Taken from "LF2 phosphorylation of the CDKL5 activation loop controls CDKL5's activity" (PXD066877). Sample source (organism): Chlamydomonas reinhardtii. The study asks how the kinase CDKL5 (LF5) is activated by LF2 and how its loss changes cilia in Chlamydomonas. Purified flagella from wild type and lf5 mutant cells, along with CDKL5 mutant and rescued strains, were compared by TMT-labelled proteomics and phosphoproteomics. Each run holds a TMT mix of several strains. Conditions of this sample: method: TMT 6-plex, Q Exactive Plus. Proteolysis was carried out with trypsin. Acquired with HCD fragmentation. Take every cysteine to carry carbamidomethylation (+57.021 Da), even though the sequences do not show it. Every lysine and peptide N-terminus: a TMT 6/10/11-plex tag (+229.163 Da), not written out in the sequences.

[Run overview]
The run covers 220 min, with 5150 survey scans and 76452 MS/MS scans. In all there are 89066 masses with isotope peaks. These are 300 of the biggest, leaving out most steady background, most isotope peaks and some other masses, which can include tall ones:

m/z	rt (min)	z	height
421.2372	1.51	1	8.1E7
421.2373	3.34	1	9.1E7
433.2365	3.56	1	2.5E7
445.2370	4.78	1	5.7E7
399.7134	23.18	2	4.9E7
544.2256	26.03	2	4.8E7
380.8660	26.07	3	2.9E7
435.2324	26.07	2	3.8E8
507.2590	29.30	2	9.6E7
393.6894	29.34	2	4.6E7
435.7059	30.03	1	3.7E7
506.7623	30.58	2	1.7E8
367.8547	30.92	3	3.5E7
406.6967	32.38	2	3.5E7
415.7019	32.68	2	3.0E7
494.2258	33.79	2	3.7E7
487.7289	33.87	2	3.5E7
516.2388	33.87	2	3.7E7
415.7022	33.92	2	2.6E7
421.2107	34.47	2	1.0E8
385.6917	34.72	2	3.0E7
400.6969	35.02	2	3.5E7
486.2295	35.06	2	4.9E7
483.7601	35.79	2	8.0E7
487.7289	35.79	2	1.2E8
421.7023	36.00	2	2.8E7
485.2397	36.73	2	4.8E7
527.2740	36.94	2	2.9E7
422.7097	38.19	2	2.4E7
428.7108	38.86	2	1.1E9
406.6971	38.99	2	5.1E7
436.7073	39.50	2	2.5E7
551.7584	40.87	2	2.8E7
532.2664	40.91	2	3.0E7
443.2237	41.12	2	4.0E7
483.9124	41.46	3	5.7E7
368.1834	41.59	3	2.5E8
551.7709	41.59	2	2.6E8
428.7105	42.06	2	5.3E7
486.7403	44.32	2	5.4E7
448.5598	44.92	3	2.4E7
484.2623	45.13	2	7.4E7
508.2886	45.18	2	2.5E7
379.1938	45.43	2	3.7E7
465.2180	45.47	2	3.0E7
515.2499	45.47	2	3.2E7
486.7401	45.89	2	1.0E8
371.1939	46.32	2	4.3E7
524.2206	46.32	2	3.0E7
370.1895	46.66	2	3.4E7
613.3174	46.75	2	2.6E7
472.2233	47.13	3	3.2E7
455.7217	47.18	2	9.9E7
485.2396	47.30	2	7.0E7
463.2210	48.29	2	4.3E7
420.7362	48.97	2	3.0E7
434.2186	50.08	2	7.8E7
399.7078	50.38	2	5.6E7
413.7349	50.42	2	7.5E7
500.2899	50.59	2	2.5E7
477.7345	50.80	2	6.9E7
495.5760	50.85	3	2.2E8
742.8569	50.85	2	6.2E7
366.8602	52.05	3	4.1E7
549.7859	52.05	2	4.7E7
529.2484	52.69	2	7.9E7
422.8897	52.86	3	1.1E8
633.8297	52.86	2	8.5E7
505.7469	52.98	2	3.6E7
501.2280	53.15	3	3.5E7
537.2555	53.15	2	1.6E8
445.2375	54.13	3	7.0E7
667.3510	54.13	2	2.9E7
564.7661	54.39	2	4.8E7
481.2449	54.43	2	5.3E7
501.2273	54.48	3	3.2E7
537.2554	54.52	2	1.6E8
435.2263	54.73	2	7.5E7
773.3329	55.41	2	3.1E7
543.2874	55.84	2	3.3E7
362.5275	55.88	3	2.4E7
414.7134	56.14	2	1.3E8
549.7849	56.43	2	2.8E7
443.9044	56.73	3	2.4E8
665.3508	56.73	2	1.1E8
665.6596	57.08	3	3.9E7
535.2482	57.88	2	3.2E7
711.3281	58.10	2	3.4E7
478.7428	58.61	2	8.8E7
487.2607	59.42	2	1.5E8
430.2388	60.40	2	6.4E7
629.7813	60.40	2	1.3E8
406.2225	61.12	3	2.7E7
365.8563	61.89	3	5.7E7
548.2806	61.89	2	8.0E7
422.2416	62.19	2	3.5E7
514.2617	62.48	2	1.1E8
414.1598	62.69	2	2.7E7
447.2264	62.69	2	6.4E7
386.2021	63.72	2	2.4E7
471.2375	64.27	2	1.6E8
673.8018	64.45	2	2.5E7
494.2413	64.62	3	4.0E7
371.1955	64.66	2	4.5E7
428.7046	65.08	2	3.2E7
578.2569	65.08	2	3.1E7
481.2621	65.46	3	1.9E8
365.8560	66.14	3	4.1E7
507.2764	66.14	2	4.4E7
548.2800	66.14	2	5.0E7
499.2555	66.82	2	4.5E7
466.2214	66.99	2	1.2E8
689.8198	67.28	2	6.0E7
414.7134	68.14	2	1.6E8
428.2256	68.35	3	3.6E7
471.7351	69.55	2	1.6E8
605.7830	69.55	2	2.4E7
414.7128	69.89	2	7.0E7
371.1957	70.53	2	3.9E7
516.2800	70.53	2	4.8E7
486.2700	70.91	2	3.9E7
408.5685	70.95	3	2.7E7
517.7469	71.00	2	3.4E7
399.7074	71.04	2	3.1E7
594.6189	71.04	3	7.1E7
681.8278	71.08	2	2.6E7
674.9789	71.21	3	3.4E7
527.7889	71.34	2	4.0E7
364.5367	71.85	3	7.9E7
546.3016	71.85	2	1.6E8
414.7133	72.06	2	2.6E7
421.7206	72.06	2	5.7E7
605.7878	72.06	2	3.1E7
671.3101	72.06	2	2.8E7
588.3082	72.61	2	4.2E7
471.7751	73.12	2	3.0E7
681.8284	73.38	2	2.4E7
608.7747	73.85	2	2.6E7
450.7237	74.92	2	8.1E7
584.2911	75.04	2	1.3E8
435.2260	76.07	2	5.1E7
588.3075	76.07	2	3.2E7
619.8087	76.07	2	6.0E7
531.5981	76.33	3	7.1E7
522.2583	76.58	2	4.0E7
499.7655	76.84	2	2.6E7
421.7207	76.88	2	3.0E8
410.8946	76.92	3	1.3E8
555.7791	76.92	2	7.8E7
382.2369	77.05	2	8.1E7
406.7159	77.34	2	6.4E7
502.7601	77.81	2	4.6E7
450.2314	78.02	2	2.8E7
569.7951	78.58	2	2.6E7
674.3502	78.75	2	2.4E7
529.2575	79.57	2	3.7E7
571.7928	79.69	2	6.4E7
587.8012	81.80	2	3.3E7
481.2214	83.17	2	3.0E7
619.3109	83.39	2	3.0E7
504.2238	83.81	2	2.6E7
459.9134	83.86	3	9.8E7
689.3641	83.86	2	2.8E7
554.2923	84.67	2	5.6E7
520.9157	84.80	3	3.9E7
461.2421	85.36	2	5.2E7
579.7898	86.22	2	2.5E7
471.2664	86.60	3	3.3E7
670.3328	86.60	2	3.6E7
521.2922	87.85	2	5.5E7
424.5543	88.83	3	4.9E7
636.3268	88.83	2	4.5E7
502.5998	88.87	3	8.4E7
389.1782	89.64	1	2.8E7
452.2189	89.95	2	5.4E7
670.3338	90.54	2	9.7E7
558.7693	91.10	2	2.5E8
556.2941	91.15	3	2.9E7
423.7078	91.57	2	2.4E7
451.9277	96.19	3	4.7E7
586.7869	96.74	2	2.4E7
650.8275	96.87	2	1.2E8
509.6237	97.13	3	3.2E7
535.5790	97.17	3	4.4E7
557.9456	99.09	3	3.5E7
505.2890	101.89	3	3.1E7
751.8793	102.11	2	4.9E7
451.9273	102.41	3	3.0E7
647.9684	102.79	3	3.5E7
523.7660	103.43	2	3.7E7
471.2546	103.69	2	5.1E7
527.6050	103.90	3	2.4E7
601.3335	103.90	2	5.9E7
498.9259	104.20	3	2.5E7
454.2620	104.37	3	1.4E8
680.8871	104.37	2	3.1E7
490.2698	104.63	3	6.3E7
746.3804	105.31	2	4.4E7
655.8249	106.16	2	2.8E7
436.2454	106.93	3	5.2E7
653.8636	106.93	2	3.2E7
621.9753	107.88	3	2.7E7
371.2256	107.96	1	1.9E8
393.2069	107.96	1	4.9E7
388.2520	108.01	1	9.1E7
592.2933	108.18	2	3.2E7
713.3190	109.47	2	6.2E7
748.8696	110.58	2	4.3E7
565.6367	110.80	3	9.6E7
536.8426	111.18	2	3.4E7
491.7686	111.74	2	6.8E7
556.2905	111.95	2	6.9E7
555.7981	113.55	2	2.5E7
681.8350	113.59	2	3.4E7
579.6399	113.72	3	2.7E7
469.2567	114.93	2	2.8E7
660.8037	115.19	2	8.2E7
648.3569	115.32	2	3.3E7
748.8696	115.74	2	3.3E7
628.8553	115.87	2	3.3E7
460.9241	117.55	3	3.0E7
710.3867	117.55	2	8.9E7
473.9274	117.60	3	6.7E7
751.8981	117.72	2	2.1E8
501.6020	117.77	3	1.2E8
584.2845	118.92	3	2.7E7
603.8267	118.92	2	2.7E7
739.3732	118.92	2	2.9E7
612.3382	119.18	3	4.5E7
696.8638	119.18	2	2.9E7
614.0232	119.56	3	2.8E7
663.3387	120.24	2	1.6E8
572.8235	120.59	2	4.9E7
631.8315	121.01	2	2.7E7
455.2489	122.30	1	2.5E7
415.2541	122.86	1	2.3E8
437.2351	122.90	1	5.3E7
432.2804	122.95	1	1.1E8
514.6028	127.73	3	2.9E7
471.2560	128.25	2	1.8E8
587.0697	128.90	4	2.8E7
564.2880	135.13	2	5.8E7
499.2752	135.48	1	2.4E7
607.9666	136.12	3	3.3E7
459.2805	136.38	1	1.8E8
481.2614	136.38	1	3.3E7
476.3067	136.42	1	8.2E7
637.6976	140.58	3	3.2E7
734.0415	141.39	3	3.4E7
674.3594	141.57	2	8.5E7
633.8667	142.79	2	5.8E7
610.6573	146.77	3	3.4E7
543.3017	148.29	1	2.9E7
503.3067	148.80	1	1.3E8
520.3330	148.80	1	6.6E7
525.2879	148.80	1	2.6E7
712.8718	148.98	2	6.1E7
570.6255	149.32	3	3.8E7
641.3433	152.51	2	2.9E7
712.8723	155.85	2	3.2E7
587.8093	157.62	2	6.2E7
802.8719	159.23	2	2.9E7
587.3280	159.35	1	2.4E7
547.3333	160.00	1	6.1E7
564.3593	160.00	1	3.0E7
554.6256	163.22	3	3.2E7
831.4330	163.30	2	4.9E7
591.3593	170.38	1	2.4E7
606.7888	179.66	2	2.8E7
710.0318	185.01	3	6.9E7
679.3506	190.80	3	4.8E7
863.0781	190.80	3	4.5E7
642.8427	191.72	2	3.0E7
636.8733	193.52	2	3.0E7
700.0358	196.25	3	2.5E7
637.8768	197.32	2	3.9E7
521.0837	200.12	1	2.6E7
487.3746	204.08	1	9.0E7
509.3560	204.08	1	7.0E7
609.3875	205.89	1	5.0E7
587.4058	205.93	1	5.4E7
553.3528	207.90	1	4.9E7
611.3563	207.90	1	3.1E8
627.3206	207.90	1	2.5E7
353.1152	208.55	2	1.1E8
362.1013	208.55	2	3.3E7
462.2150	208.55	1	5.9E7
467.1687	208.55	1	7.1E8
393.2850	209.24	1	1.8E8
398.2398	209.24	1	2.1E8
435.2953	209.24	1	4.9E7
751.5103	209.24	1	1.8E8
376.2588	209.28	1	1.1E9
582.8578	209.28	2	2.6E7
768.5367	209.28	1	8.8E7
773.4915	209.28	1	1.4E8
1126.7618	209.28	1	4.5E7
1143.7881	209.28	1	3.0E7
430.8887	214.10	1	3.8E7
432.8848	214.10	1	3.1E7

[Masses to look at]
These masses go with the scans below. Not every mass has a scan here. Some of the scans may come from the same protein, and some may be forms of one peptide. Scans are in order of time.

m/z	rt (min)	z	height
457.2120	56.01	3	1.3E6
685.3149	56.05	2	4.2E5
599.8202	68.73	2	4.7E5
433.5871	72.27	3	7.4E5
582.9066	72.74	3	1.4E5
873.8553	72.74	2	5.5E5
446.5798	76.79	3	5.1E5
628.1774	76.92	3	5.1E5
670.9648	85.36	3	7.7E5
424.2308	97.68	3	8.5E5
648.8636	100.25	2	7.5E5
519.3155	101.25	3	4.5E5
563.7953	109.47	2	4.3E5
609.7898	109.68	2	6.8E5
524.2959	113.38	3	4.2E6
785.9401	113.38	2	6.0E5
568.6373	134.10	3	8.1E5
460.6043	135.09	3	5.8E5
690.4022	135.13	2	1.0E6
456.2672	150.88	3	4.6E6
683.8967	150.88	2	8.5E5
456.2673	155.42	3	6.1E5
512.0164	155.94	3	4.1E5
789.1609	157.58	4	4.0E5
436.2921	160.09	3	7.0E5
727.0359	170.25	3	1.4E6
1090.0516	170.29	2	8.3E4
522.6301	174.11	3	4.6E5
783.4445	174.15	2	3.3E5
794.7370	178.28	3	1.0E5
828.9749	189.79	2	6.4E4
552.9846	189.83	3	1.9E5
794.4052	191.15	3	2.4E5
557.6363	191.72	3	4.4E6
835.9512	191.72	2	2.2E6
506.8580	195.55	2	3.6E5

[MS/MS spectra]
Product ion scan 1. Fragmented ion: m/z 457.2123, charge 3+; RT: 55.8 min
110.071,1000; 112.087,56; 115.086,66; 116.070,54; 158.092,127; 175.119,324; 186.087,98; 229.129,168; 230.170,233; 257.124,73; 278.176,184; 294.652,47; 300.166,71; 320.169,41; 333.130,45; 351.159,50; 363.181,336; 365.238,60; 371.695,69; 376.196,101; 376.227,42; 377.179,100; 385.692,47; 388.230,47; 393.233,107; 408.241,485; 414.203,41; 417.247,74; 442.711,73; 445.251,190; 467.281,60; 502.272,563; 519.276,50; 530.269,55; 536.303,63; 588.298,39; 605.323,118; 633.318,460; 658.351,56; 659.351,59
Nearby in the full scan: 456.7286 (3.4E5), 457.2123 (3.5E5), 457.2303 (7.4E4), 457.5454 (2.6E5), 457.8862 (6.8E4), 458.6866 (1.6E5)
Explained peaks:
y1 +R	175.119
y4 +AAA	388.230
y5 +G	445.251
y6 +G	502.272
y7++ +H	320.169
b1 +Y	393.233
y1-NH3	158.092
y2-NH3	229.129
y3-NH3	300.166
b3-H3PO4	519.276
b4-H3PO4	633.318
b5-H3PO4++	385.692
b6-H3PO4++	414.203
b7-H3PO4++	442.711
a1	365.238
int GGA	186.087
int GGAA	257.124
Imm-H	110.071
Imm-R-NH3	112.087
intact tag	230.170
Putative IDs:
  YGS[Phospho]NHGGAAAR [very strong, 99%]

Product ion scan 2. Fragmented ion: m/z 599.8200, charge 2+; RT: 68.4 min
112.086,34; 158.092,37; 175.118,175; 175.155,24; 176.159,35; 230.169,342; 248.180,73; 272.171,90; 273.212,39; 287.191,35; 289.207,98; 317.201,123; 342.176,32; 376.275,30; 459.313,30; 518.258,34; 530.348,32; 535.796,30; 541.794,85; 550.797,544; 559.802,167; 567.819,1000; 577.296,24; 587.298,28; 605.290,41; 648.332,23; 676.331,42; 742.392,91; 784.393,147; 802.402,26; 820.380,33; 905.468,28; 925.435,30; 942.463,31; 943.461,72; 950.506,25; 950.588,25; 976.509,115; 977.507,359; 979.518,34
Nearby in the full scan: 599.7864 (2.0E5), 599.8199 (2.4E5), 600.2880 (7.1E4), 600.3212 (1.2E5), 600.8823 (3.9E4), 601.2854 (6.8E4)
Explained peaks:
y1 +K	376.275
b1 +G	287.191
b3 +CA	518.258
b4 +S	605.290
b5 +A	676.331
y2-CH4SO	459.313
y3-CH4SO	530.348
a4	577.296
a5	648.332
parent-CH4SO++	567.819
intact tag	230.169
Putative IDs:
  GCASAM[Oxidation]K [strong, 90%]

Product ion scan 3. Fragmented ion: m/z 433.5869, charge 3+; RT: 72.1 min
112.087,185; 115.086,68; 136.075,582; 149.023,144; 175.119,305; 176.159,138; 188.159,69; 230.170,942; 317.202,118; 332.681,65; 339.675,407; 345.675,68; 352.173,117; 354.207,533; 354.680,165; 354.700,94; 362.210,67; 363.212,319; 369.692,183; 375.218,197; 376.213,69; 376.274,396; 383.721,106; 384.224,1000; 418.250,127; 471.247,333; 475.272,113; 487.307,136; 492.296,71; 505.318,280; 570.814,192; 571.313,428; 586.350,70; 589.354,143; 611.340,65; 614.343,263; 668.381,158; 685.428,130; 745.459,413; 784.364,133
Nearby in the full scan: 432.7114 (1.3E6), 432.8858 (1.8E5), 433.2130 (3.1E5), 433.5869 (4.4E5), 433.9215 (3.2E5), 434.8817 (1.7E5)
Explained peaks:
y1 +K	376.274
y2 +E	505.318
y3 +Y	668.381
b1 +S	317.202
b2 +T	418.250
b3 +G	475.272
y2-H2O	487.307
b4-NH3	614.343
Imm-R-NH3	112.087
Imm-Y	136.075
intact tag	230.170
Putative IDs:
  STGRYEK [very strong, 99%]

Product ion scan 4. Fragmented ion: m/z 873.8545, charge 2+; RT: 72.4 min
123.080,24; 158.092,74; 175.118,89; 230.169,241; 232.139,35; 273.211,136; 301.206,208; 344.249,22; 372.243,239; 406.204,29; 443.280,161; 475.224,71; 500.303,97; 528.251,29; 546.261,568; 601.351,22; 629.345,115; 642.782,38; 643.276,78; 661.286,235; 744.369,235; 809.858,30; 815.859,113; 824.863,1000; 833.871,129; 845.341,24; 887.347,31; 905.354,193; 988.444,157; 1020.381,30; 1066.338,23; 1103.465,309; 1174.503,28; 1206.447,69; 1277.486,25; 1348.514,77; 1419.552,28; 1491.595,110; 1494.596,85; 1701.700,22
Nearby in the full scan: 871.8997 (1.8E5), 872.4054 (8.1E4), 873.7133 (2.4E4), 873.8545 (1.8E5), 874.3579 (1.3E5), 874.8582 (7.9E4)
Explained peaks:
y1 +R	175.118
y2 +G	232.139
y4 +SS	406.204
b1 +A	301.206
b2 +A	372.243
b3 +A	443.280
b4 +G	500.303
b5 +E	629.345
b6 +D	744.369
b8 +ED	988.444
b9 +D	1103.465
b10 +A	1174.503
y1-NH3	158.092
y5-H3PO4	475.224
y6-H3PO4	546.261
y7-H3PO4	661.286
y9-H3PO4	905.354
y10-H3PO4	1020.381
y12-H3PO4	1206.447
y13-H3PO4	1277.486
y14-H3PO4	1348.514
a1	273.211
a2	344.249
a5	601.351
parent-H3PO4++	824.863
intact tag	230.169
Putative IDs:
  AAAGEDEDDAS[Phospho]SSGR [strong, 90%]

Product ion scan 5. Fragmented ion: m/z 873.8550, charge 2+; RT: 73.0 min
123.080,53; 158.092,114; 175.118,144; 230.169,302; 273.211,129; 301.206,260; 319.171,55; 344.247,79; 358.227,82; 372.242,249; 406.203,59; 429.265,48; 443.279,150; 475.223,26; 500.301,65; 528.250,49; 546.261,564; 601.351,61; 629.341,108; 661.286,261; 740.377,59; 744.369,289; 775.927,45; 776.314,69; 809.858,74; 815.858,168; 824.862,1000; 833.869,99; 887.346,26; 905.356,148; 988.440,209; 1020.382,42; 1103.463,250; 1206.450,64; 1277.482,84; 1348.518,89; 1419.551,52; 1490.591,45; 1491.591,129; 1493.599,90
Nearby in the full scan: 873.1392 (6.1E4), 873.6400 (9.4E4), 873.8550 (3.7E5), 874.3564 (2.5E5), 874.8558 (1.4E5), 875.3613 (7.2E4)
Same precursor as scan 4. Recurring here: scan 4's b3, b4, b5, b6, b8, b9, y1 and y4.
Explained peaks:
y1 +R	175.118
y3 +SG	319.171
y4 +S	406.203
b1 +A	301.206
b2 +A	372.242
b3 +A	443.279
b4 +G	500.301
b5 +E	629.341
b6 +D	744.369
b8 +ED	988.440
b9 +D	1103.463
y1-NH3	158.092
y5-H3PO4	475.223
y6-H3PO4	546.261
y7-H3PO4	661.286
y8-H3PO4	776.314
y9-H3PO4	905.356
y10-H3PO4	1020.382
y12-H3PO4	1206.450
y13-H3PO4	1277.482
y14-H3PO4	1348.518
a1	273.211
a2	344.247
a5	601.351
parent-H3PO4++	824.862
intact tag	230.169
Putative IDs:
  AAAGEDEDDAS[Phospho]SSGR [strong, 95%]

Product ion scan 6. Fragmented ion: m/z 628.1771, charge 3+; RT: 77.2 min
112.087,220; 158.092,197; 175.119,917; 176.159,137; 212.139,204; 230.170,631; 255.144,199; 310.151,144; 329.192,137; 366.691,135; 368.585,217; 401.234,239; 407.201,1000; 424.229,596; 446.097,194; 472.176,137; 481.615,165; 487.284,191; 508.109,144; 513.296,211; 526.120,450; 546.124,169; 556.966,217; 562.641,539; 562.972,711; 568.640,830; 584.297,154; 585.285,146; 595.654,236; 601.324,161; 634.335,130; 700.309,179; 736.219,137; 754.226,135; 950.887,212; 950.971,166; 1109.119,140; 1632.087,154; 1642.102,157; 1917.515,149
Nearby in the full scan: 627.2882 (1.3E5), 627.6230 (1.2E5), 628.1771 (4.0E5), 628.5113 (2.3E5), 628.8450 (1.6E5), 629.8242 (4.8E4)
Explained peaks: none
Putative IDs: unassigned

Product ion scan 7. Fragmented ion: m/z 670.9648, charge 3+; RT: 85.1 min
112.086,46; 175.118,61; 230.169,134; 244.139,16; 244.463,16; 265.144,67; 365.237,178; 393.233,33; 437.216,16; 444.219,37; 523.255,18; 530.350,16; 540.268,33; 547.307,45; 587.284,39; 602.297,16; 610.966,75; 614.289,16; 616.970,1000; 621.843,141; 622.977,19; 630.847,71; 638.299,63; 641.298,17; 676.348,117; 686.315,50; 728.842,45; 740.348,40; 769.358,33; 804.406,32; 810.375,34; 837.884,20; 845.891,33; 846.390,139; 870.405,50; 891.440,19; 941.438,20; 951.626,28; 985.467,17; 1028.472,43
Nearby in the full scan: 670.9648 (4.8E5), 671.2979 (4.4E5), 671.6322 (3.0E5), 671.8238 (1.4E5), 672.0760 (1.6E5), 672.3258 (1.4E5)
Explained peaks:
y1 +R	175.118
b1 +Y	393.233
b2 +M[Oxidation]	540.268
b4 +AE	740.348
y2-H3PO4	244.139
y4-H3PO4++	265.144
y7-H3PO4++	444.219
y9-H3PO4++	523.255
y10-H3PO4++	587.284
b3-CH4SO	547.307
b4-CH4SO	676.348
b5-CH4SO	804.406
b6-CH4SO	891.440
a1	365.237
parent-H3PO4+++	638.299
Imm-R-NH3	112.086
intact tag	230.169
Putative IDs:
  YM[Oxidation]AEQSATQERES[Phospho]R [moderate, 70%]
  YM[Oxidation]AEQSAT[Phospho]QERESR [very weak, 15%]
The peaks do not settle the modification site.

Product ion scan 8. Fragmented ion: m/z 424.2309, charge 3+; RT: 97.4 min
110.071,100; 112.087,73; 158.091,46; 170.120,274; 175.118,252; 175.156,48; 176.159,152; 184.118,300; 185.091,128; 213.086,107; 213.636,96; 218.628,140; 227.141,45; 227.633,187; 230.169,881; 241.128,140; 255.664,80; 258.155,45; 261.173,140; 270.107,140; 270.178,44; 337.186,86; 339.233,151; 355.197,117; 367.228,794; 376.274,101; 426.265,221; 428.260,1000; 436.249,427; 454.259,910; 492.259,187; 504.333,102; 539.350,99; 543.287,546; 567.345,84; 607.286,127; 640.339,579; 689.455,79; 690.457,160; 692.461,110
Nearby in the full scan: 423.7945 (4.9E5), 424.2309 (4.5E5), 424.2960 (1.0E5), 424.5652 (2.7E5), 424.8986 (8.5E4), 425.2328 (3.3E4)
Explained peaks:
y1 +R	175.118
y4 +GIM[Oxidation]	492.259
y5 +D	607.286
b1 +H	367.228
b1++	184.118
b2 +S	454.259
b2++	227.633
b3 +L	567.345
y1-NH3	158.091
y2-CH4SO	258.155
y4-CH4SO	428.260
y5-CH4SO	543.287
y6-CH4SO	640.339
b2-H2O	436.249
b2-H2O++	218.628
a1	339.233
a2	426.265
a3	539.350
int PD-CO	185.091
int PD	213.086
int PDG	270.107
Imm-H	110.071
Imm-R-NH3	112.087
intact tag	230.169
Putative IDs:
  HSLPDGIM[Oxidation]R [very strong, 99%]

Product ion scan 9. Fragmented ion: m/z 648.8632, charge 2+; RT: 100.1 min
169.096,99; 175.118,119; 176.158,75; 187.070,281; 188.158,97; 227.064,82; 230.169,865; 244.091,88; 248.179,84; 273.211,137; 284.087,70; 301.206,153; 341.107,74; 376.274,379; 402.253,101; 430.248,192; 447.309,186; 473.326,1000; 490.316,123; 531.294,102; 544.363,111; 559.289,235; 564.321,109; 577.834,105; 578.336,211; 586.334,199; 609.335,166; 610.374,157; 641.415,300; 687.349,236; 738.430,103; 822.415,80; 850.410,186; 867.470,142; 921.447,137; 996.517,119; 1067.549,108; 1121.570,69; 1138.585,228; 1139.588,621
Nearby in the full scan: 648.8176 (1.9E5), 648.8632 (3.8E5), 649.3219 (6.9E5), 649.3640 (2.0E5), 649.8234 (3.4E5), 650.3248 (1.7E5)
Explained peaks:
y1 +K	376.274
y2 +A	447.309
y3 +Y	610.374
y4 +Q	738.430
y5 +E	867.470
y6 +E	996.517
b1 +A	301.206
b2 +E	430.248
b3 +E	559.289
b4 +Q	687.349
b5 +Y	850.410
b6 +A	921.447
a1	273.211
a2	402.253
a3	531.294
a5	822.415
intact tag	230.169
Putative IDs:
  AEEQYAK [very strong, 99%]

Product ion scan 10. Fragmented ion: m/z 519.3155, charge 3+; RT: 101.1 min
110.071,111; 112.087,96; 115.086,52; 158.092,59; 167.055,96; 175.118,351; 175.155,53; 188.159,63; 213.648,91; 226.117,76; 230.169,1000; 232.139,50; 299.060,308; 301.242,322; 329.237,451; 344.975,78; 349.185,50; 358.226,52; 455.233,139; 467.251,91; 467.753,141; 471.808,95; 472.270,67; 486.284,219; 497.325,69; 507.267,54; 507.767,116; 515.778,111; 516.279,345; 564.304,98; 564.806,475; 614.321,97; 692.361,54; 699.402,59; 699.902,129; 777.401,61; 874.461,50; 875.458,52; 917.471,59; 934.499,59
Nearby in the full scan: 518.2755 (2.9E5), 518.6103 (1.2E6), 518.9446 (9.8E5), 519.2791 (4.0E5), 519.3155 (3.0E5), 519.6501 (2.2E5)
Explained peaks:
y1 +R	175.118
y5	614.321
b1 +Q	358.226
b2 +N	472.270
b4++ +IK	471.808
y1-NH3	158.092
Imm-R-NH3	112.087
intact tag	230.169
Putative IDs:
  QNIKPQVDR [strong, 90%]

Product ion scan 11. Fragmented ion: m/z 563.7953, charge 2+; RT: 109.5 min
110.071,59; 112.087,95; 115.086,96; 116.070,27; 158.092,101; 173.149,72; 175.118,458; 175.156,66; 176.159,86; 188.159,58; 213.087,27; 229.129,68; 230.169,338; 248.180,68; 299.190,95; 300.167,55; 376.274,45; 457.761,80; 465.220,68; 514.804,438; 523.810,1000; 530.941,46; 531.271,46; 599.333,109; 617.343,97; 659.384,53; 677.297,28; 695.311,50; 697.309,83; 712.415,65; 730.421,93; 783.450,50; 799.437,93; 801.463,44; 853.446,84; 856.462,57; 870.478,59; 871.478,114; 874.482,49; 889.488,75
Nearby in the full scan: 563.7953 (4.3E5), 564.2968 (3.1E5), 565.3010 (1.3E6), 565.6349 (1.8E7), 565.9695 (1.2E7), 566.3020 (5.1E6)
Explained peaks:
y1 +R	175.118
y7	659.384
y8 +A	730.421
b5	697.309
y1-NH3	158.092
y2-NH3	229.129
y3-NH3	300.167
b5-H3PO4	599.333
b6-H3PO4	712.415
b7-H3PO4	783.450
parent-H3PO4++	514.804
Imm-R-NH3	112.087
intact tag	230.169
Putative IDs:
  S[Phospho]ASAALAAR [very strong, 99%]

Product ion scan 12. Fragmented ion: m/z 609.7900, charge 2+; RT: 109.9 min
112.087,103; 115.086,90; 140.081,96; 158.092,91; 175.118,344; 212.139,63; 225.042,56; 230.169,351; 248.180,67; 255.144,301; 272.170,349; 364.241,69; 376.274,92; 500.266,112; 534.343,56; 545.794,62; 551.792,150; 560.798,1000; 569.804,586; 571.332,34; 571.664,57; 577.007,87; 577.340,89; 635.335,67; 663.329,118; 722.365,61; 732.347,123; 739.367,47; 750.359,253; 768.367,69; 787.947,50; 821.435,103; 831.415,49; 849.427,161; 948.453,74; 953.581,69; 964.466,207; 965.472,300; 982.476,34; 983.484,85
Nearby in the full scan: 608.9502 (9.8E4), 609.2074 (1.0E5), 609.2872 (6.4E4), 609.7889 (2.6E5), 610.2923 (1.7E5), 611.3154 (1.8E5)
Explained peaks:
y1 +R	175.118
y2 +P	272.170
y1-NH3	158.092
y2-NH3	255.144
b4-H3PO4	500.266
b5-H3PO4	663.329
b6-H3PO4	750.359
b7-H3PO4	849.427
parent-H3PO4++	560.798
Imm-R-NH3	112.087
intact tag	230.169
Putative IDs:
  GSGS[Phospho]YSVPR [weak, 50%]
  GS[Phospho]GSYSVPR [very weak, 35%]
  GSGSYS[Phospho]VPR [very weak, 15%]
The peaks do not settle the modification site.

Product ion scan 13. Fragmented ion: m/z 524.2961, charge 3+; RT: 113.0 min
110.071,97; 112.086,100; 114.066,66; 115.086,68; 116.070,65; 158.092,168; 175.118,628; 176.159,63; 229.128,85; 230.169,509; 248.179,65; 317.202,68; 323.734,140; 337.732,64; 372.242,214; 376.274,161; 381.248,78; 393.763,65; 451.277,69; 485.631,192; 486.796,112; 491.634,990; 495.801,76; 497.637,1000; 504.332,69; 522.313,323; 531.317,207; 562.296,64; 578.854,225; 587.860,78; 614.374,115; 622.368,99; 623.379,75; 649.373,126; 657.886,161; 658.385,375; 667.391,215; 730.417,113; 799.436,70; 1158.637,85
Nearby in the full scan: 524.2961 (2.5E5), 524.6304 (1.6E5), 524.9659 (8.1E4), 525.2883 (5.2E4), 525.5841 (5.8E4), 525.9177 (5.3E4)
Explained peaks:
y1 +R	175.118
y8	730.417
b1 +S	317.202
b2++ +K	337.732
y1-NH3	158.092
y2-NH3	229.128
y9-H3PO4	799.436
b3-H3PO4++	372.242
b5-H3PO4++	451.277
b6-H3PO4++	486.796
b7-H3PO4++	522.313
b7-H2O++	562.296
b8-H3PO4++	578.854
b9-H3PO4++	614.374
parent-H3PO4+++	491.634
Imm-R-NH3	112.086
intact tag	230.169
Putative IDs:
  SKS[Phospho]ASAALAAR [strong, 85%]
  SKSAS[Phospho]AALAAR [very weak, 10%]
The peaks do not settle the modification site.

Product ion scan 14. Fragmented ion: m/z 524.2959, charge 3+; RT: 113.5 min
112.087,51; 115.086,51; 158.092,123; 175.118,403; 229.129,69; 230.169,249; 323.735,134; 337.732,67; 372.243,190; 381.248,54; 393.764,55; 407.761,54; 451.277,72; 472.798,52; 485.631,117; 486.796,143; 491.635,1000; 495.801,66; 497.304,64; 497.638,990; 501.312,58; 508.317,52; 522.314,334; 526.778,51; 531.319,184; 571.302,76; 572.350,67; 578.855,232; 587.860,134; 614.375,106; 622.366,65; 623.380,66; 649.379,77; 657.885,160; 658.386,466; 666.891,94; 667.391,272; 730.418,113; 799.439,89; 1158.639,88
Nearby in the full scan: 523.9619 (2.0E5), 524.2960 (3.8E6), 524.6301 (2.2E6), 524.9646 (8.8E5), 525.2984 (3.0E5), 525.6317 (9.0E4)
Same precursor as scan 13. Shared peaks include that scan's b2++, y1 and y8.
Explained peaks:
y1 +R	175.118
y5	501.312
y6 +A	572.350
y8 +AS	730.418
b2++ +SK	337.732
b7++	571.302
y1-NH3	158.092
y2-NH3	229.129
y9-H3PO4	799.439
b3-H3PO4++	372.243
b4-H3PO4++	407.761
b5-H3PO4++	451.277
b6-H3PO4++	486.796
b6-H2O++	526.778
b7-H3PO4++	522.314
b8-H3PO4++	578.855
b9-H3PO4++	614.375
parent-H3PO4+++	491.635
Imm-R-NH3	112.087
intact tag	230.169
Putative IDs:
  SKS[Phospho]ASAALAAR [moderate, 80%]
  S[Phospho]KSASAALAAR [very weak, 15%]
The peaks do not settle the modification site.

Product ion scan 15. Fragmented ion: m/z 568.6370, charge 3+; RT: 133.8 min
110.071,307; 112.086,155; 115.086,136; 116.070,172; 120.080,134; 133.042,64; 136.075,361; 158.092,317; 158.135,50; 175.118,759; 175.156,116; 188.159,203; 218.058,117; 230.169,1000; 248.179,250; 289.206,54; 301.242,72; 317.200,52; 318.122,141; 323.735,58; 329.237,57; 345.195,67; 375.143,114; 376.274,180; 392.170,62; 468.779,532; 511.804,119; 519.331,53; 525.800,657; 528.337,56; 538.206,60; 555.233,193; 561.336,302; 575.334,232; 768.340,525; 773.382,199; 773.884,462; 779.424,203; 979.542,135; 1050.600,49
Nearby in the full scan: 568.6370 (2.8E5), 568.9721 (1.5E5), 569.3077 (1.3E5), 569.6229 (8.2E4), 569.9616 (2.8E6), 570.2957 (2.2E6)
Explained peaks:
y1 +R	175.118
y3 +GC	392.170
y4 +Y	555.233
y6 +NV	768.340
b1 +S	317.200
b4++ +KFD	468.779
b5 +N	1050.600
b5++	525.800
b6++ +V	575.334
y1-NH3	158.092
y2-NH3	318.122
y3-NH3	375.143
y4-NH3	538.206
a1	289.206
int GC	218.058
Imm-R-NH3	112.086
Imm-F	120.080
Imm-C(cam)	133.042
Imm-Y	136.075
intact tag	230.169
Putative IDs:
  SKFDNVYGCR [very strong, 99%]

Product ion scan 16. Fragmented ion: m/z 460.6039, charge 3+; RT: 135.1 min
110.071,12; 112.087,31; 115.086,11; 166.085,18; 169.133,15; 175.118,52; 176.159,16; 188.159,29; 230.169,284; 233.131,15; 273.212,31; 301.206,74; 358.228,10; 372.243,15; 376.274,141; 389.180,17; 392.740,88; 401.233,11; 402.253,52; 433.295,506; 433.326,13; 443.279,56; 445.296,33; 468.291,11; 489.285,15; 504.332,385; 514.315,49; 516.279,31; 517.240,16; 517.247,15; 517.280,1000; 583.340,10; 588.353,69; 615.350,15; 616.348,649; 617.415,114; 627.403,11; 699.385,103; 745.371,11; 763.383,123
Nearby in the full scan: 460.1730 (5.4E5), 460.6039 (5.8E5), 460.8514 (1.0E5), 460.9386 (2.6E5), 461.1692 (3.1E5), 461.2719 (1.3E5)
Explained peaks:
y1 +K	376.274
y2 +G	433.295
y3 +A	504.332
y4 +I	617.415
b1 +A	301.206
b2 +T	402.253
b3 +D	517.280
b4 +V	616.348
b5 +M[Oxidation]	763.383
b5-CH4SO	699.385
b5-H2O	745.371
a1	273.212
a3	489.285
a4	588.353
intact tag	230.169
Putative IDs:
  ATDVM[Oxidation]IAGK [very strong, 99%]

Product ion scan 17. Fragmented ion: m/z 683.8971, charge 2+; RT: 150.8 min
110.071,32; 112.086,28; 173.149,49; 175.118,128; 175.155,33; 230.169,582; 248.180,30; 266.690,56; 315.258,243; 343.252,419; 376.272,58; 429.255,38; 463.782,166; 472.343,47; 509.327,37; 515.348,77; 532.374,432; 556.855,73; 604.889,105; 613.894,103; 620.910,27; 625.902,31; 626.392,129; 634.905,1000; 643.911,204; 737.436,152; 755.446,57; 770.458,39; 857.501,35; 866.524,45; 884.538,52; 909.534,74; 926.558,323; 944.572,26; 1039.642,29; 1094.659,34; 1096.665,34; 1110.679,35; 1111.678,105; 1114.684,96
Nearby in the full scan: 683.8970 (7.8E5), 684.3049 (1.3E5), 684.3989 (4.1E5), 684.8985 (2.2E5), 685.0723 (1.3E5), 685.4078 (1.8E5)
Explained peaks:
y1 +R	175.118
y2 +K	532.374
b1 +L	343.252
y2-NH3	515.348
y6-H3PO4	926.558
y6-H3PO4++	463.782
b3-H3PO4	509.327
b5-H3PO4	737.436
a1	315.258
parent-H3PO4++	634.905
Imm-R-NH3	112.086
intact tag	230.169
Putative IDs:
  LPS[Phospho]IDKR [very strong, 98%]

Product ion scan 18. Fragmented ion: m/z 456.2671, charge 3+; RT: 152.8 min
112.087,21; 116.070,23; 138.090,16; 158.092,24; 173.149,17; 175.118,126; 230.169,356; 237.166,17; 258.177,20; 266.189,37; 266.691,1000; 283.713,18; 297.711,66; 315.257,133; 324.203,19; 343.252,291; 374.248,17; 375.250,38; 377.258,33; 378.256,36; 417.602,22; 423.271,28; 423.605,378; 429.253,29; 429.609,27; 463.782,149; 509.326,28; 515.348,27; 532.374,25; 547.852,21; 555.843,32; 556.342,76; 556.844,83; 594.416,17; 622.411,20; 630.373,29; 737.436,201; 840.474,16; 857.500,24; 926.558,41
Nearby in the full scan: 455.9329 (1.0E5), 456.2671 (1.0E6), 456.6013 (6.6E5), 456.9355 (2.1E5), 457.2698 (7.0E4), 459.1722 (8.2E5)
Same neutral mass as scan 17, at another charge, but 2 min later. The peaks in common include scan 17's b1, y1 and y2.
Explained peaks:
y1 +R	175.118
y2 +K	532.374
y2++	266.691
y3++ +D	324.203
b1 +L	343.252
y1-NH3	158.092
y2-NH3	515.348
y2-NH3++	258.177
y3-NH3	630.373
y6-H3PO4	926.558
y6-H3PO4++	463.782
b3-H3PO4	509.326
b4-H3PO4	622.411
b5-H3PO4	737.436
b6-H3PO4++	547.852
a1	315.257
parent-H3PO4+++	423.605
Imm-R-NH3	112.087
intact tag	230.169
Putative IDs:
  LPS[Phospho]IDKR [very strong, 99%]

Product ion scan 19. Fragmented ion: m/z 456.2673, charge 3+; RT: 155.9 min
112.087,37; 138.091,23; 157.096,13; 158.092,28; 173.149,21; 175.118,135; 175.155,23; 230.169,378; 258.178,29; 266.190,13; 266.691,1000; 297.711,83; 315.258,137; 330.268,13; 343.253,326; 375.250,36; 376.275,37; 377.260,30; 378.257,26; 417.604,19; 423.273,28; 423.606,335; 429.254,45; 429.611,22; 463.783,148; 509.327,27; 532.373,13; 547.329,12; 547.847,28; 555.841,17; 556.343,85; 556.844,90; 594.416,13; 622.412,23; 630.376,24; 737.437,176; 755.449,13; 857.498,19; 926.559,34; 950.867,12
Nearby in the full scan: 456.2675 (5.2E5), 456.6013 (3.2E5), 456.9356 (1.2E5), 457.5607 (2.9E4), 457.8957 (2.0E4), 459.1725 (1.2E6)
Same neutral mass as scan 17, at another charge, but 5 min later. Recurring here: that scan's b1, y1 and y2.
Explained peaks:
y1 +R	175.118
y2 +K	532.373
y2++	266.691
b1 +L	343.253
y1-NH3	158.092
y2-NH3++	258.178
y3-NH3	630.376
y6-H3PO4	926.559
y6-H3PO4++	463.783
b3-H3PO4	509.327
b4-H3PO4	622.412
b5-H3PO4	737.437
b6-H3PO4++	547.847
a1	315.258
parent-H3PO4+++	423.606
Imm-R-NH3	112.087
intact tag	230.169
Putative IDs:
  LPS[Phospho]IDKR [very strong, 99%]

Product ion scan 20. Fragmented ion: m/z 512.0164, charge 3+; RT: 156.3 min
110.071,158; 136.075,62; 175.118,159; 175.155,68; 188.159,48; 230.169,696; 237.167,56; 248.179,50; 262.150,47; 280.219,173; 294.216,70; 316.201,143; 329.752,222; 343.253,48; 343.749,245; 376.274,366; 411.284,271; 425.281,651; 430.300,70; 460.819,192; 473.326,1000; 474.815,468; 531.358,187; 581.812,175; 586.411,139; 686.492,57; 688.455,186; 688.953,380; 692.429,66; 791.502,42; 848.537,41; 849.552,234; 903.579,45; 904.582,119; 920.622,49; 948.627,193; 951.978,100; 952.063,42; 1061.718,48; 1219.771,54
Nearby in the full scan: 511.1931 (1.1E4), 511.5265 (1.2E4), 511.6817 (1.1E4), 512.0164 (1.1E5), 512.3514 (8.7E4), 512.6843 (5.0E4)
Explained peaks:
y1 +K	376.274
y2 +P	473.326
y2++	237.167
y3 +L	586.411
y5 +YV	848.537
b1++ +K	294.216
b2 +V	686.492
b2++	343.749
b3 +Y	849.552
b3++	425.281
b4 +V	948.627
b4++	474.815
b5++ +L	531.358
a4	920.622
Imm-Y	136.075
intact tag	230.169
Putative IDs:
  KVYVLPK [very strong, 99%]

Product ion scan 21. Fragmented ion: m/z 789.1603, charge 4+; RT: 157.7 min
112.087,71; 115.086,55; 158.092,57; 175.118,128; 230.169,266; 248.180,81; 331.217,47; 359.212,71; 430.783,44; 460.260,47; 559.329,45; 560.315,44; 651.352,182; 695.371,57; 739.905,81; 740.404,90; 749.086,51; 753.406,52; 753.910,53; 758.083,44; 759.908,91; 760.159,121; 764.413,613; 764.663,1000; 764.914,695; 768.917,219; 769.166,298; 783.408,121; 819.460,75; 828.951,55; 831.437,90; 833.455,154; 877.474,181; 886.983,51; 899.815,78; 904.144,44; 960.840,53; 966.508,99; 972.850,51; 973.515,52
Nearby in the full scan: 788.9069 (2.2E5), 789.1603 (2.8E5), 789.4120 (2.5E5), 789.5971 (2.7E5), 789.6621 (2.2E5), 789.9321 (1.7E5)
Explained peaks:
y1 +R	175.118
y5	560.315
b1 +E	359.212
b2 +T	460.260
b3 +V	559.329
b7	831.437
b12++	651.352
b16++	833.455
b22+++	758.083
y1-NH3	158.092
y8-H3PO4	783.408
y14-H3PO4++	695.371
y17-H3PO4++	828.951
y18-H3PO4++	877.474
a1	331.217
parent-H3PO4++++	764.413
Imm-R-NH3	112.087
intact tag	230.169
parent-H3PO4++++ isotope	764.663
parent-H3PO4++++ 2nd isotope	764.914
Putative IDs:
  ETVGAGSISGGRPPGLPPAGQRPGS[Phospho]TNLGR via the M+1 peak [strong, 85%]
  ETVGAGSISGGRPPGLPPAGQRPGST[Phospho]NLGR via the M+1 peak [very weak, 5%]
The peaks do not settle the modification site.

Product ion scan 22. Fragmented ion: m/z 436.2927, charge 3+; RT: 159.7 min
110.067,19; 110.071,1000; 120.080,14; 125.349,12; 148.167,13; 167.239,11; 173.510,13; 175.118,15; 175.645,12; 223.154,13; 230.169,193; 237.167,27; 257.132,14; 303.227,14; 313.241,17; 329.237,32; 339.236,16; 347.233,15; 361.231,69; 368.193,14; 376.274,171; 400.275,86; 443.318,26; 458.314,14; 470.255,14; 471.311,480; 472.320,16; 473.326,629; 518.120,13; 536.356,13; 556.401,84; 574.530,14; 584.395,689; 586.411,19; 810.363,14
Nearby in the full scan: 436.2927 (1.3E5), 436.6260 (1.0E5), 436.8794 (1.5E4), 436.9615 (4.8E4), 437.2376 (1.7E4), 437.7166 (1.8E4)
Explained peaks:
y1 +K	376.274
y2 +P	473.326
y2++	237.167
y3 +L	586.411
b1 +V	329.237
b2 +A	400.275
b3 +A	471.311
b4 +L	584.395
b5++ +H	361.231
a3	443.318
a4	556.401
Imm-H	110.071
intact tag	230.169
Putative IDs:
  VAALHLPK [very strong, 99%]

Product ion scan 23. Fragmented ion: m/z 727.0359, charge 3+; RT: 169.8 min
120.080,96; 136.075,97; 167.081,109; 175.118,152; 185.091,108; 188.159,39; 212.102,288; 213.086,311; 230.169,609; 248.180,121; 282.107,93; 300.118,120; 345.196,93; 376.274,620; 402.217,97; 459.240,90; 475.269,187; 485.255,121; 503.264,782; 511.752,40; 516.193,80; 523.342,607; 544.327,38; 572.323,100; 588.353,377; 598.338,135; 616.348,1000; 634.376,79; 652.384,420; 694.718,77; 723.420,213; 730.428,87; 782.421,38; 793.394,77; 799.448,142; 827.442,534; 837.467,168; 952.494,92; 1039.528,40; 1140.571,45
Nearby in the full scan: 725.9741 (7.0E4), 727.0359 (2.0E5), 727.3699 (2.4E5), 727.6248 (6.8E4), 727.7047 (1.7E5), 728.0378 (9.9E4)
Explained peaks:
y1 +K	376.274
y2 +F	523.342
y3 +E	652.384
y4 +A	723.420
y5 +N	837.467
y6 +D	952.494
y8 +ST	1140.571
b1 +D	345.196
b2 +G	402.217
b3 +T	503.264
b4 +L	616.348
b6 +PN	827.442
b8 +PD	1039.528
y3-H2O	634.376
b3-H2O	485.255
b4-H2O	598.338
a3	475.269
a4	588.353
a6	799.448
int PD-CO	185.091
int PN	212.102
int PD	213.086
int PDS-H2O	282.107
int PDS	300.118
int PDSTD	516.193
Imm-F	120.080
intact tag	230.169
Putative IDs:
  DGTLPNPDSTDNAEFK [very strong, 99%]

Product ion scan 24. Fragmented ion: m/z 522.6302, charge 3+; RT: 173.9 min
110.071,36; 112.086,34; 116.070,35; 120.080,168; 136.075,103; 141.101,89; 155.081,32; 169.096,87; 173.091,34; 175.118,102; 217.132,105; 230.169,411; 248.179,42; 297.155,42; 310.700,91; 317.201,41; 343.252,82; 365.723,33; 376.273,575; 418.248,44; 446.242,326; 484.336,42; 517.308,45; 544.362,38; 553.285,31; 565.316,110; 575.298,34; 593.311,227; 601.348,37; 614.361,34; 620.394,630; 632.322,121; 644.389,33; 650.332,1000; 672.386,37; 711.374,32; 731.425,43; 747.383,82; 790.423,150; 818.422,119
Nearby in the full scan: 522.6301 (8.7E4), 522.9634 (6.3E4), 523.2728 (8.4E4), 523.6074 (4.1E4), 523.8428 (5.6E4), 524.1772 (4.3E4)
Explained peaks:
y1 +K	376.273
y3 +PF	620.394
y3++	310.700
b1 +S	317.201
b2 +E	446.242
b3 +F	593.311
b4 +G	650.332
b5 +P	747.383
b6 +A	818.422
y4-NH3	731.425
b3-H2O	575.298
b4-H2O	632.322
a2	418.248
a3	565.316
a6	790.423
int PA-CO	141.101
int GP	155.081
int PA	169.096
int PAQ	297.155
Imm-F	120.080
intact tag	230.169
Putative IDs:
  SEFGPAQPFK [very strong, 99%]

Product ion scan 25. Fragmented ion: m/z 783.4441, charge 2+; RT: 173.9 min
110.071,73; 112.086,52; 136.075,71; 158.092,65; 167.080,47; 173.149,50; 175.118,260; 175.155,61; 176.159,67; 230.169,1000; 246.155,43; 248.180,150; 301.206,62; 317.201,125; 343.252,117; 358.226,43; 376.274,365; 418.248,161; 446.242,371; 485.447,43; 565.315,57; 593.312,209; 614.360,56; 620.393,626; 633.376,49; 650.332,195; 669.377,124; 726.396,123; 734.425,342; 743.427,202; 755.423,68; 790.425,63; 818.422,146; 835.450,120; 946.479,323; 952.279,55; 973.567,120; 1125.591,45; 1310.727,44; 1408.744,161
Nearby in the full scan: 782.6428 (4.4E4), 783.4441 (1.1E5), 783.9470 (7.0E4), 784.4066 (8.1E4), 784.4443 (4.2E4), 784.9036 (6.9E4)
The same neutral mass as scan 24, at another charge and at about the same time. The peaks in common include that scan's b1, b2, b3, b4, b6, y1 and y3.
Explained peaks:
y1 +K	376.274
y3 +PF	620.393
y7	973.567
b1 +S	317.201
b2 +E	446.242
b3 +F	593.312
b4 +G	650.332
b6 +PA	818.422
b7 +Q	946.479
a2	418.248
a3	565.315
a6	790.425
intact tag	230.169
Putative IDs:
  SEFGPAQPFK [very strong, 99%]

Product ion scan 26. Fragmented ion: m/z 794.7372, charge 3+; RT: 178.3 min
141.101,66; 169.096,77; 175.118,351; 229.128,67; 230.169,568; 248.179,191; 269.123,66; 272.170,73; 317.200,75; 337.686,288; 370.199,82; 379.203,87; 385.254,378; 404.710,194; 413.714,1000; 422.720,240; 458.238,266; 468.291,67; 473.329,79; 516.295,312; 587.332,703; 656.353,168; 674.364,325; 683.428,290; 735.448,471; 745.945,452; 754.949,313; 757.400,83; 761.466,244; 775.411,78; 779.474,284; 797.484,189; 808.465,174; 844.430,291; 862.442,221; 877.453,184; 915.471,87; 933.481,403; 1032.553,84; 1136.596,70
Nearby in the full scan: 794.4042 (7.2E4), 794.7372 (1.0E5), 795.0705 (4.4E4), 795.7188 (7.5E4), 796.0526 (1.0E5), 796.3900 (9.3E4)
Explained peaks:
y1 +R	175.118
y3 +PL	385.254
y7	877.453
b4	516.295
b5 +A	587.332
b6 +S	674.364
b7 +T	775.411
b8 +S	862.442
b9 +A	933.481
b10 +V	1032.553
y4-H3PO4	468.291
y7-H3PO4	779.474
b6-H2O	656.353
b7-H2O	757.400
b8-H2O	844.430
b9-H2O	915.471
intact tag	230.169
Putative IDs:
  GGTAASTSAVAGGATDPLTT[Phospho]PLR via the M+1 peak [strong, 95%]

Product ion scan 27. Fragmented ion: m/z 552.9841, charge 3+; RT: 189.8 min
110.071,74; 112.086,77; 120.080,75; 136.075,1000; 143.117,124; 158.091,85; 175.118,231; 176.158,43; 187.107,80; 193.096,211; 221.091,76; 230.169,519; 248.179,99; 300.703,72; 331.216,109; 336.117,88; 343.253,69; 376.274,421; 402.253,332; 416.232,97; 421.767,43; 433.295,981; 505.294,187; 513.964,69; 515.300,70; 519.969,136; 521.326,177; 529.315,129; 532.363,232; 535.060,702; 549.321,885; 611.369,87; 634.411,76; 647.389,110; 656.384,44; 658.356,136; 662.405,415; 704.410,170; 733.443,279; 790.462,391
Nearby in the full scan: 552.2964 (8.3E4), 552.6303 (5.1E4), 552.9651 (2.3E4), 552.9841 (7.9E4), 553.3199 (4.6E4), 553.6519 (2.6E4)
Explained peaks:
y1 +K	376.274
y2 +G	433.295
y3 +V	532.363
y4 +D	647.389
y5 +G	704.410
b1 +T	331.216
b2 +A	402.253
b3 +F	549.321
b4 +I	662.405
b5 +A	733.443
b6 +G	790.462
a3	521.326
a4	634.411
int GY-CO	193.096
int GY	221.091
int YGD	336.117
Imm-F	120.080
Imm-Y	136.075
intact tag	230.169
Putative IDs:
  TAFIAGYGDVGK [very strong, 99%]

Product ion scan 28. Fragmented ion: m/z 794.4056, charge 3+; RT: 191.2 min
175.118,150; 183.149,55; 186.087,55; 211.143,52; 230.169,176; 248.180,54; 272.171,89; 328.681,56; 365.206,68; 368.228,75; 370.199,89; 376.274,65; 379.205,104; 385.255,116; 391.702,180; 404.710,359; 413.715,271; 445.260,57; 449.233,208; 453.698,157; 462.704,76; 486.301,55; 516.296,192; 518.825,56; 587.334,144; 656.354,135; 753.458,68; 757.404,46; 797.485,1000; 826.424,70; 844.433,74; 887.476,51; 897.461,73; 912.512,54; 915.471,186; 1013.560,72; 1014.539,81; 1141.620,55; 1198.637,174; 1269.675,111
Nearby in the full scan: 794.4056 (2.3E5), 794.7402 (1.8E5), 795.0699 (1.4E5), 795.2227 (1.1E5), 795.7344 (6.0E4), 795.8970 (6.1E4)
Explained peaks:
y1 +R	175.118
y3 +PL	385.255
y4 +T	486.301
y7 +PLT	797.485
y8 +D	912.512
y9 +T	1013.560
y11 +GA	1141.620
y12 +G	1198.637
y13 +A	1269.675
b3 +GGT	445.260
b4 +A	516.296
b5 +A	587.334
y3-NH3	368.228
b6-H3PO4	656.354
b7-H3PO4	757.404
b8-H3PO4	844.433
b9-H3PO4	915.471
b10-H3PO4	1014.539
int PL-CO	183.149
int AGG	186.087
int PL	211.143
intact tag	230.169
Putative IDs:
  GGTAAS[Phospho]TSAVAGGATDPLTTPLR [strong, 95%]

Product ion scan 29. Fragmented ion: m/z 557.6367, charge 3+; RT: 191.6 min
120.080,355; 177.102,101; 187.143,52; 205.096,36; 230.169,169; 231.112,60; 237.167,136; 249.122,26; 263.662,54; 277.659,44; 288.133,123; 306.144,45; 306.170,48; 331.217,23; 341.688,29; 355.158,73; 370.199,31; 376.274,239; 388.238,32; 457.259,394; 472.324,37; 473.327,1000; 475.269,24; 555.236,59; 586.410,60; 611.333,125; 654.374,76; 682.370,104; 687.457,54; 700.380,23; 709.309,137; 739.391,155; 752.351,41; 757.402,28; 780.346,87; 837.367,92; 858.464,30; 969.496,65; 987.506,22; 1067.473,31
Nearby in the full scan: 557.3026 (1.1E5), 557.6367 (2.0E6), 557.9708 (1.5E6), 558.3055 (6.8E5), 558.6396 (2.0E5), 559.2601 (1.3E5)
Explained peaks:
y1 +K	376.274
y2 +P	473.327
y2++	237.167
y3 +L	586.410
y4 +T	687.457
b1 +T	331.217
b2 +G	388.238
b3 +S[Phospho]	555.236
b5 +PG	709.309
b6 +A	780.346
b7 +G	837.367
b3-H3PO4	457.259
b5-H3PO4	611.333
b6-H3PO4	682.370
b7-H3PO4	739.391
b9-H3PO4	987.506
b9-H2O	1067.473
a6	752.351
int GF-CO	177.102
int GF	205.096
int FT-H2O	231.112
int FT	249.122
int GFT-H2O	288.133
int GFT	306.144
Imm-F	120.080
intact tag	230.169
Putative IDs:
  TGS[Phospho]PGAGFTLPK [very strong, 99%]

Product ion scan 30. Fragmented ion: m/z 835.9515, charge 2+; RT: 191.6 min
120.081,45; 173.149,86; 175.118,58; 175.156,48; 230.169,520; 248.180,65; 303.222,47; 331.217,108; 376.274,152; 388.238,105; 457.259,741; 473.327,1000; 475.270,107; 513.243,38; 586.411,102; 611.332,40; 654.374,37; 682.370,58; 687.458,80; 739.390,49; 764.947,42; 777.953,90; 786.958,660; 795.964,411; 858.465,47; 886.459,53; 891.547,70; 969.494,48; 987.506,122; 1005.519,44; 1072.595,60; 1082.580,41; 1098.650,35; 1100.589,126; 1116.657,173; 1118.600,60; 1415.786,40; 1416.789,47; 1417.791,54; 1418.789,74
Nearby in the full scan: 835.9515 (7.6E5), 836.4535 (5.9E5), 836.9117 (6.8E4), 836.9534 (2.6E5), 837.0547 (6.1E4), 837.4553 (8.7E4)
Same neutral mass as scan 29, at another charge and at about the same time. Recurring here: scan 29's b1, b2, y1, y2, y3 and y4.
Explained peaks:
y1 +K	376.274
y2 +P	473.327
y3 +L	586.411
y4 +T	687.458
y6 +GF	891.547
y9 +PGA	1116.657
b1 +T	331.217
b2 +G	388.238
y9-H2O	1098.650
b3-H3PO4	457.259
b5-H3PO4	611.332
b6-H3PO4	682.370
b7-H3PO4	739.390
b8-H3PO4	886.459
b9-H3PO4	987.506
b10-H3PO4	1100.589
a1	303.222
parent-H3PO4++	786.958
Imm-F	120.081
intact tag	230.169
Putative IDs:
  TGS[Phospho]PGAGFTLPK [very strong, 99%]

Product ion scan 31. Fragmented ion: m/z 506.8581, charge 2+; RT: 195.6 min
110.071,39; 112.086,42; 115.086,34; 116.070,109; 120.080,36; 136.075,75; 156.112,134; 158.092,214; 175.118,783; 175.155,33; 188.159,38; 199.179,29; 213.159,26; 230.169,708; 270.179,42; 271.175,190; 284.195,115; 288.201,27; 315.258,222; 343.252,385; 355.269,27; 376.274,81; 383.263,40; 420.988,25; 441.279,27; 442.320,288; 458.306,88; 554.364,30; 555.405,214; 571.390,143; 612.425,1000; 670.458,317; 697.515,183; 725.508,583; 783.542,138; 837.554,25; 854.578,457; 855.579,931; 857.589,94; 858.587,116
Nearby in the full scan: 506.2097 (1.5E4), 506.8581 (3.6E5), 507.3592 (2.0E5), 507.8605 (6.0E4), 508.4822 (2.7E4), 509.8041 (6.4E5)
Explained peaks:
y1 +R	175.118
y2 +I	288.201
y4 +GL	458.306
y5 +L	571.390
y6 +V	670.458
b1 +I	343.252
b2 +V	442.320
b3 +L	555.405
b4 +G	612.425
b5 +L	725.508
y1-NH3	158.092
y2-NH3	271.175
y4-NH3	441.279
y5-NH3	554.364
a1	315.258
a5	697.515
int VL	213.159
int VLG	270.179
int LGL	284.195
int VLGL	383.263
Imm-R-NH3	112.086
intact tag	230.169
Putative IDs:
  IVLGLIR [very strong, 99%]

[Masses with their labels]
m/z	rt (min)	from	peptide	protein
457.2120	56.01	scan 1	YGS[Phospho]NHGGAAAR	Uncharacterized protein (A0A2K3DZJ7)
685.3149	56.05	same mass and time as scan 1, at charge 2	YGS[Phospho]NHGGAAAR	Uncharacterized protein (A0A2K3DZJ7)
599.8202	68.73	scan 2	GCASAM[Oxidation]K	Adenosylhomocysteinase (A8IXE0)
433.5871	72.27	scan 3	STGRYEK	Adenosylhomocysteinase (A8IXE0)
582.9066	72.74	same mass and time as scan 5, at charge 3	AAAGEDEDDAS[Phospho]SSGR	Uncharacterized protein (A0A2K3DZJ7)
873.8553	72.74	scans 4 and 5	AAAGEDEDDAS[Phospho]SSGR	Uncharacterized protein (A0A2K3DZJ7)
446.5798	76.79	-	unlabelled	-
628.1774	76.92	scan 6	unlabelled	-
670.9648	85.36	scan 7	YM[Oxidation]AEQSATQERES[Phospho]R (site uncertain)	IQCH-like ATP-grasp domain-containing protein (A0A2K3DAH7)
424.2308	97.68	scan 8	HSLPDGIM[Oxidation]R	Adenosylhomocysteinase (A8IXE0)
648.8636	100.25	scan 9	AEEQYAK	Adenosylhomocysteinase (A8IXE0)
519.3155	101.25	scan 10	QNIKPQVDR	Adenosylhomocysteinase (A8IXE0)
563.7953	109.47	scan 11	S[Phospho]ASAALAAR	Uncharacterized protein (A0A2K3DZJ7)
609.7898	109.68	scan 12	GSGS[Phospho]YSVPR (site uncertain)	Uncharacterized protein (A0A2K3DZJ7)
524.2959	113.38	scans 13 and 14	SKS[Phospho]ASAALAAR (site uncertain)	Uncharacterized protein (A0A2K3DZJ7)
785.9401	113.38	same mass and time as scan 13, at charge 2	SKS[Phospho]ASAALAAR (site uncertain)	Uncharacterized protein (A0A2K3DZJ7)
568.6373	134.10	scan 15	SKFDNVYGCR	Adenosylhomocysteinase (A8IXE0)
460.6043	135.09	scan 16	ATDVM[Oxidation]IAGK	Adenosylhomocysteinase (A8IXE0)
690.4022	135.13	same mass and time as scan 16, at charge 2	ATDVM[Oxidation]IAGK	Adenosylhomocysteinase (A8IXE0)
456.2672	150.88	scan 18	LPS[Phospho]IDKR	AAA+ ATPase domain-containing protein (A0A2K3CUR8)
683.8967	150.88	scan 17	LPS[Phospho]IDKR	AAA+ ATPase domain-containing protein (A0A2K3CUR8)
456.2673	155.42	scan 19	LPS[Phospho]IDKR	AAA+ ATPase domain-containing protein (A0A2K3CUR8)
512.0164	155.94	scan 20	KVYVLPK	Adenosylhomocysteinase (A8IXE0)
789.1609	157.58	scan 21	ETVGAGSISGGRPPGLPPAGQRPGS[Phospho]TNLGR via the M+1 peak (site uncertain)	Uncharacterized protein (A0A2K3DZJ7)
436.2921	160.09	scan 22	VAALHLPK	Adenosylhomocysteinase (A8IXE0)
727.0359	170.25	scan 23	DGTLPNPDSTDNAEFK	Adenosylhomocysteinase (A8IXE0)
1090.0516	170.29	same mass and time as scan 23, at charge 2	DGTLPNPDSTDNAEFK	Adenosylhomocysteinase (A8IXE0)
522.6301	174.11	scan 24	SEFGPAQPFK	Adenosylhomocysteinase (A8IXE0)
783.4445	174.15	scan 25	SEFGPAQPFK	Adenosylhomocysteinase (A8IXE0)
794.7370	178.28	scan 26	GGTAASTSAVAGGATDPLTT[Phospho]PLR via the M+1 peak	IQCH-like ATP-grasp domain-containing protein (A0A2K3DAH7)
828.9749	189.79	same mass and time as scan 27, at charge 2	TAFIAGYGDVGK	Adenosylhomocysteinase (A8IXE0)
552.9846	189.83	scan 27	TAFIAGYGDVGK	Adenosylhomocysteinase (A8IXE0)
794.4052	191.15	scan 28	GGTAAS[Phospho]TSAVAGGATDPLTTPLR	IQCH-like ATP-grasp domain-containing protein (A0A2K3DAH7)
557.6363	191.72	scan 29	TGS[Phospho]PGAGFTLPK	AAA+ ATPase domain-containing protein (A0A2K3CUR8)
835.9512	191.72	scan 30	TGS[Phospho]PGAGFTLPK	AAA+ ATPase domain-containing protein (A0A2K3CUR8)
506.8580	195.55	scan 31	IVLGLIR	Adenosylhomocysteinase (A8IXE0)

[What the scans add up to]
- Scans 1, 4, 5, 11, 12, 13, 14 and 21: 6 peptides of Uncharacterized protein (CHLRE_03g199871v5, A0A2K3DZJ7). These scans cover residues 426-440, 641-651, 682-692, 953-961 and 1185-1214 of its 1315 residues.
- Scans 2, 3, 8, 9, 10, 15, 16, 20, 22, 23, 24, 25, 27 and 31: 13 peptides of Adenosylhomocysteinase (CHLRE_03g204250v5, A8IXE0). These scans cover residues 43-52, 152-181, 235-281, 368-376, 426-439 and 445-452 of its 483 residues.
- Scans 7, 26 and 28: 2 peptides of IQCH-like ATP-grasp domain-containing protein (CHLRE_10g440950v5, A0A2K3DAH7). These scans cover residues 709-731 and 1251-1264 of its 1277 residues.
- Scans 17, 18, 19, 29 and 30: 2 peptides of AAA+ ATPase domain-containing protein (CHLRE_16g685450v5, A0A2K3CUR8). These scans cover residues 33-44 and 86-92 of its 4209 residues.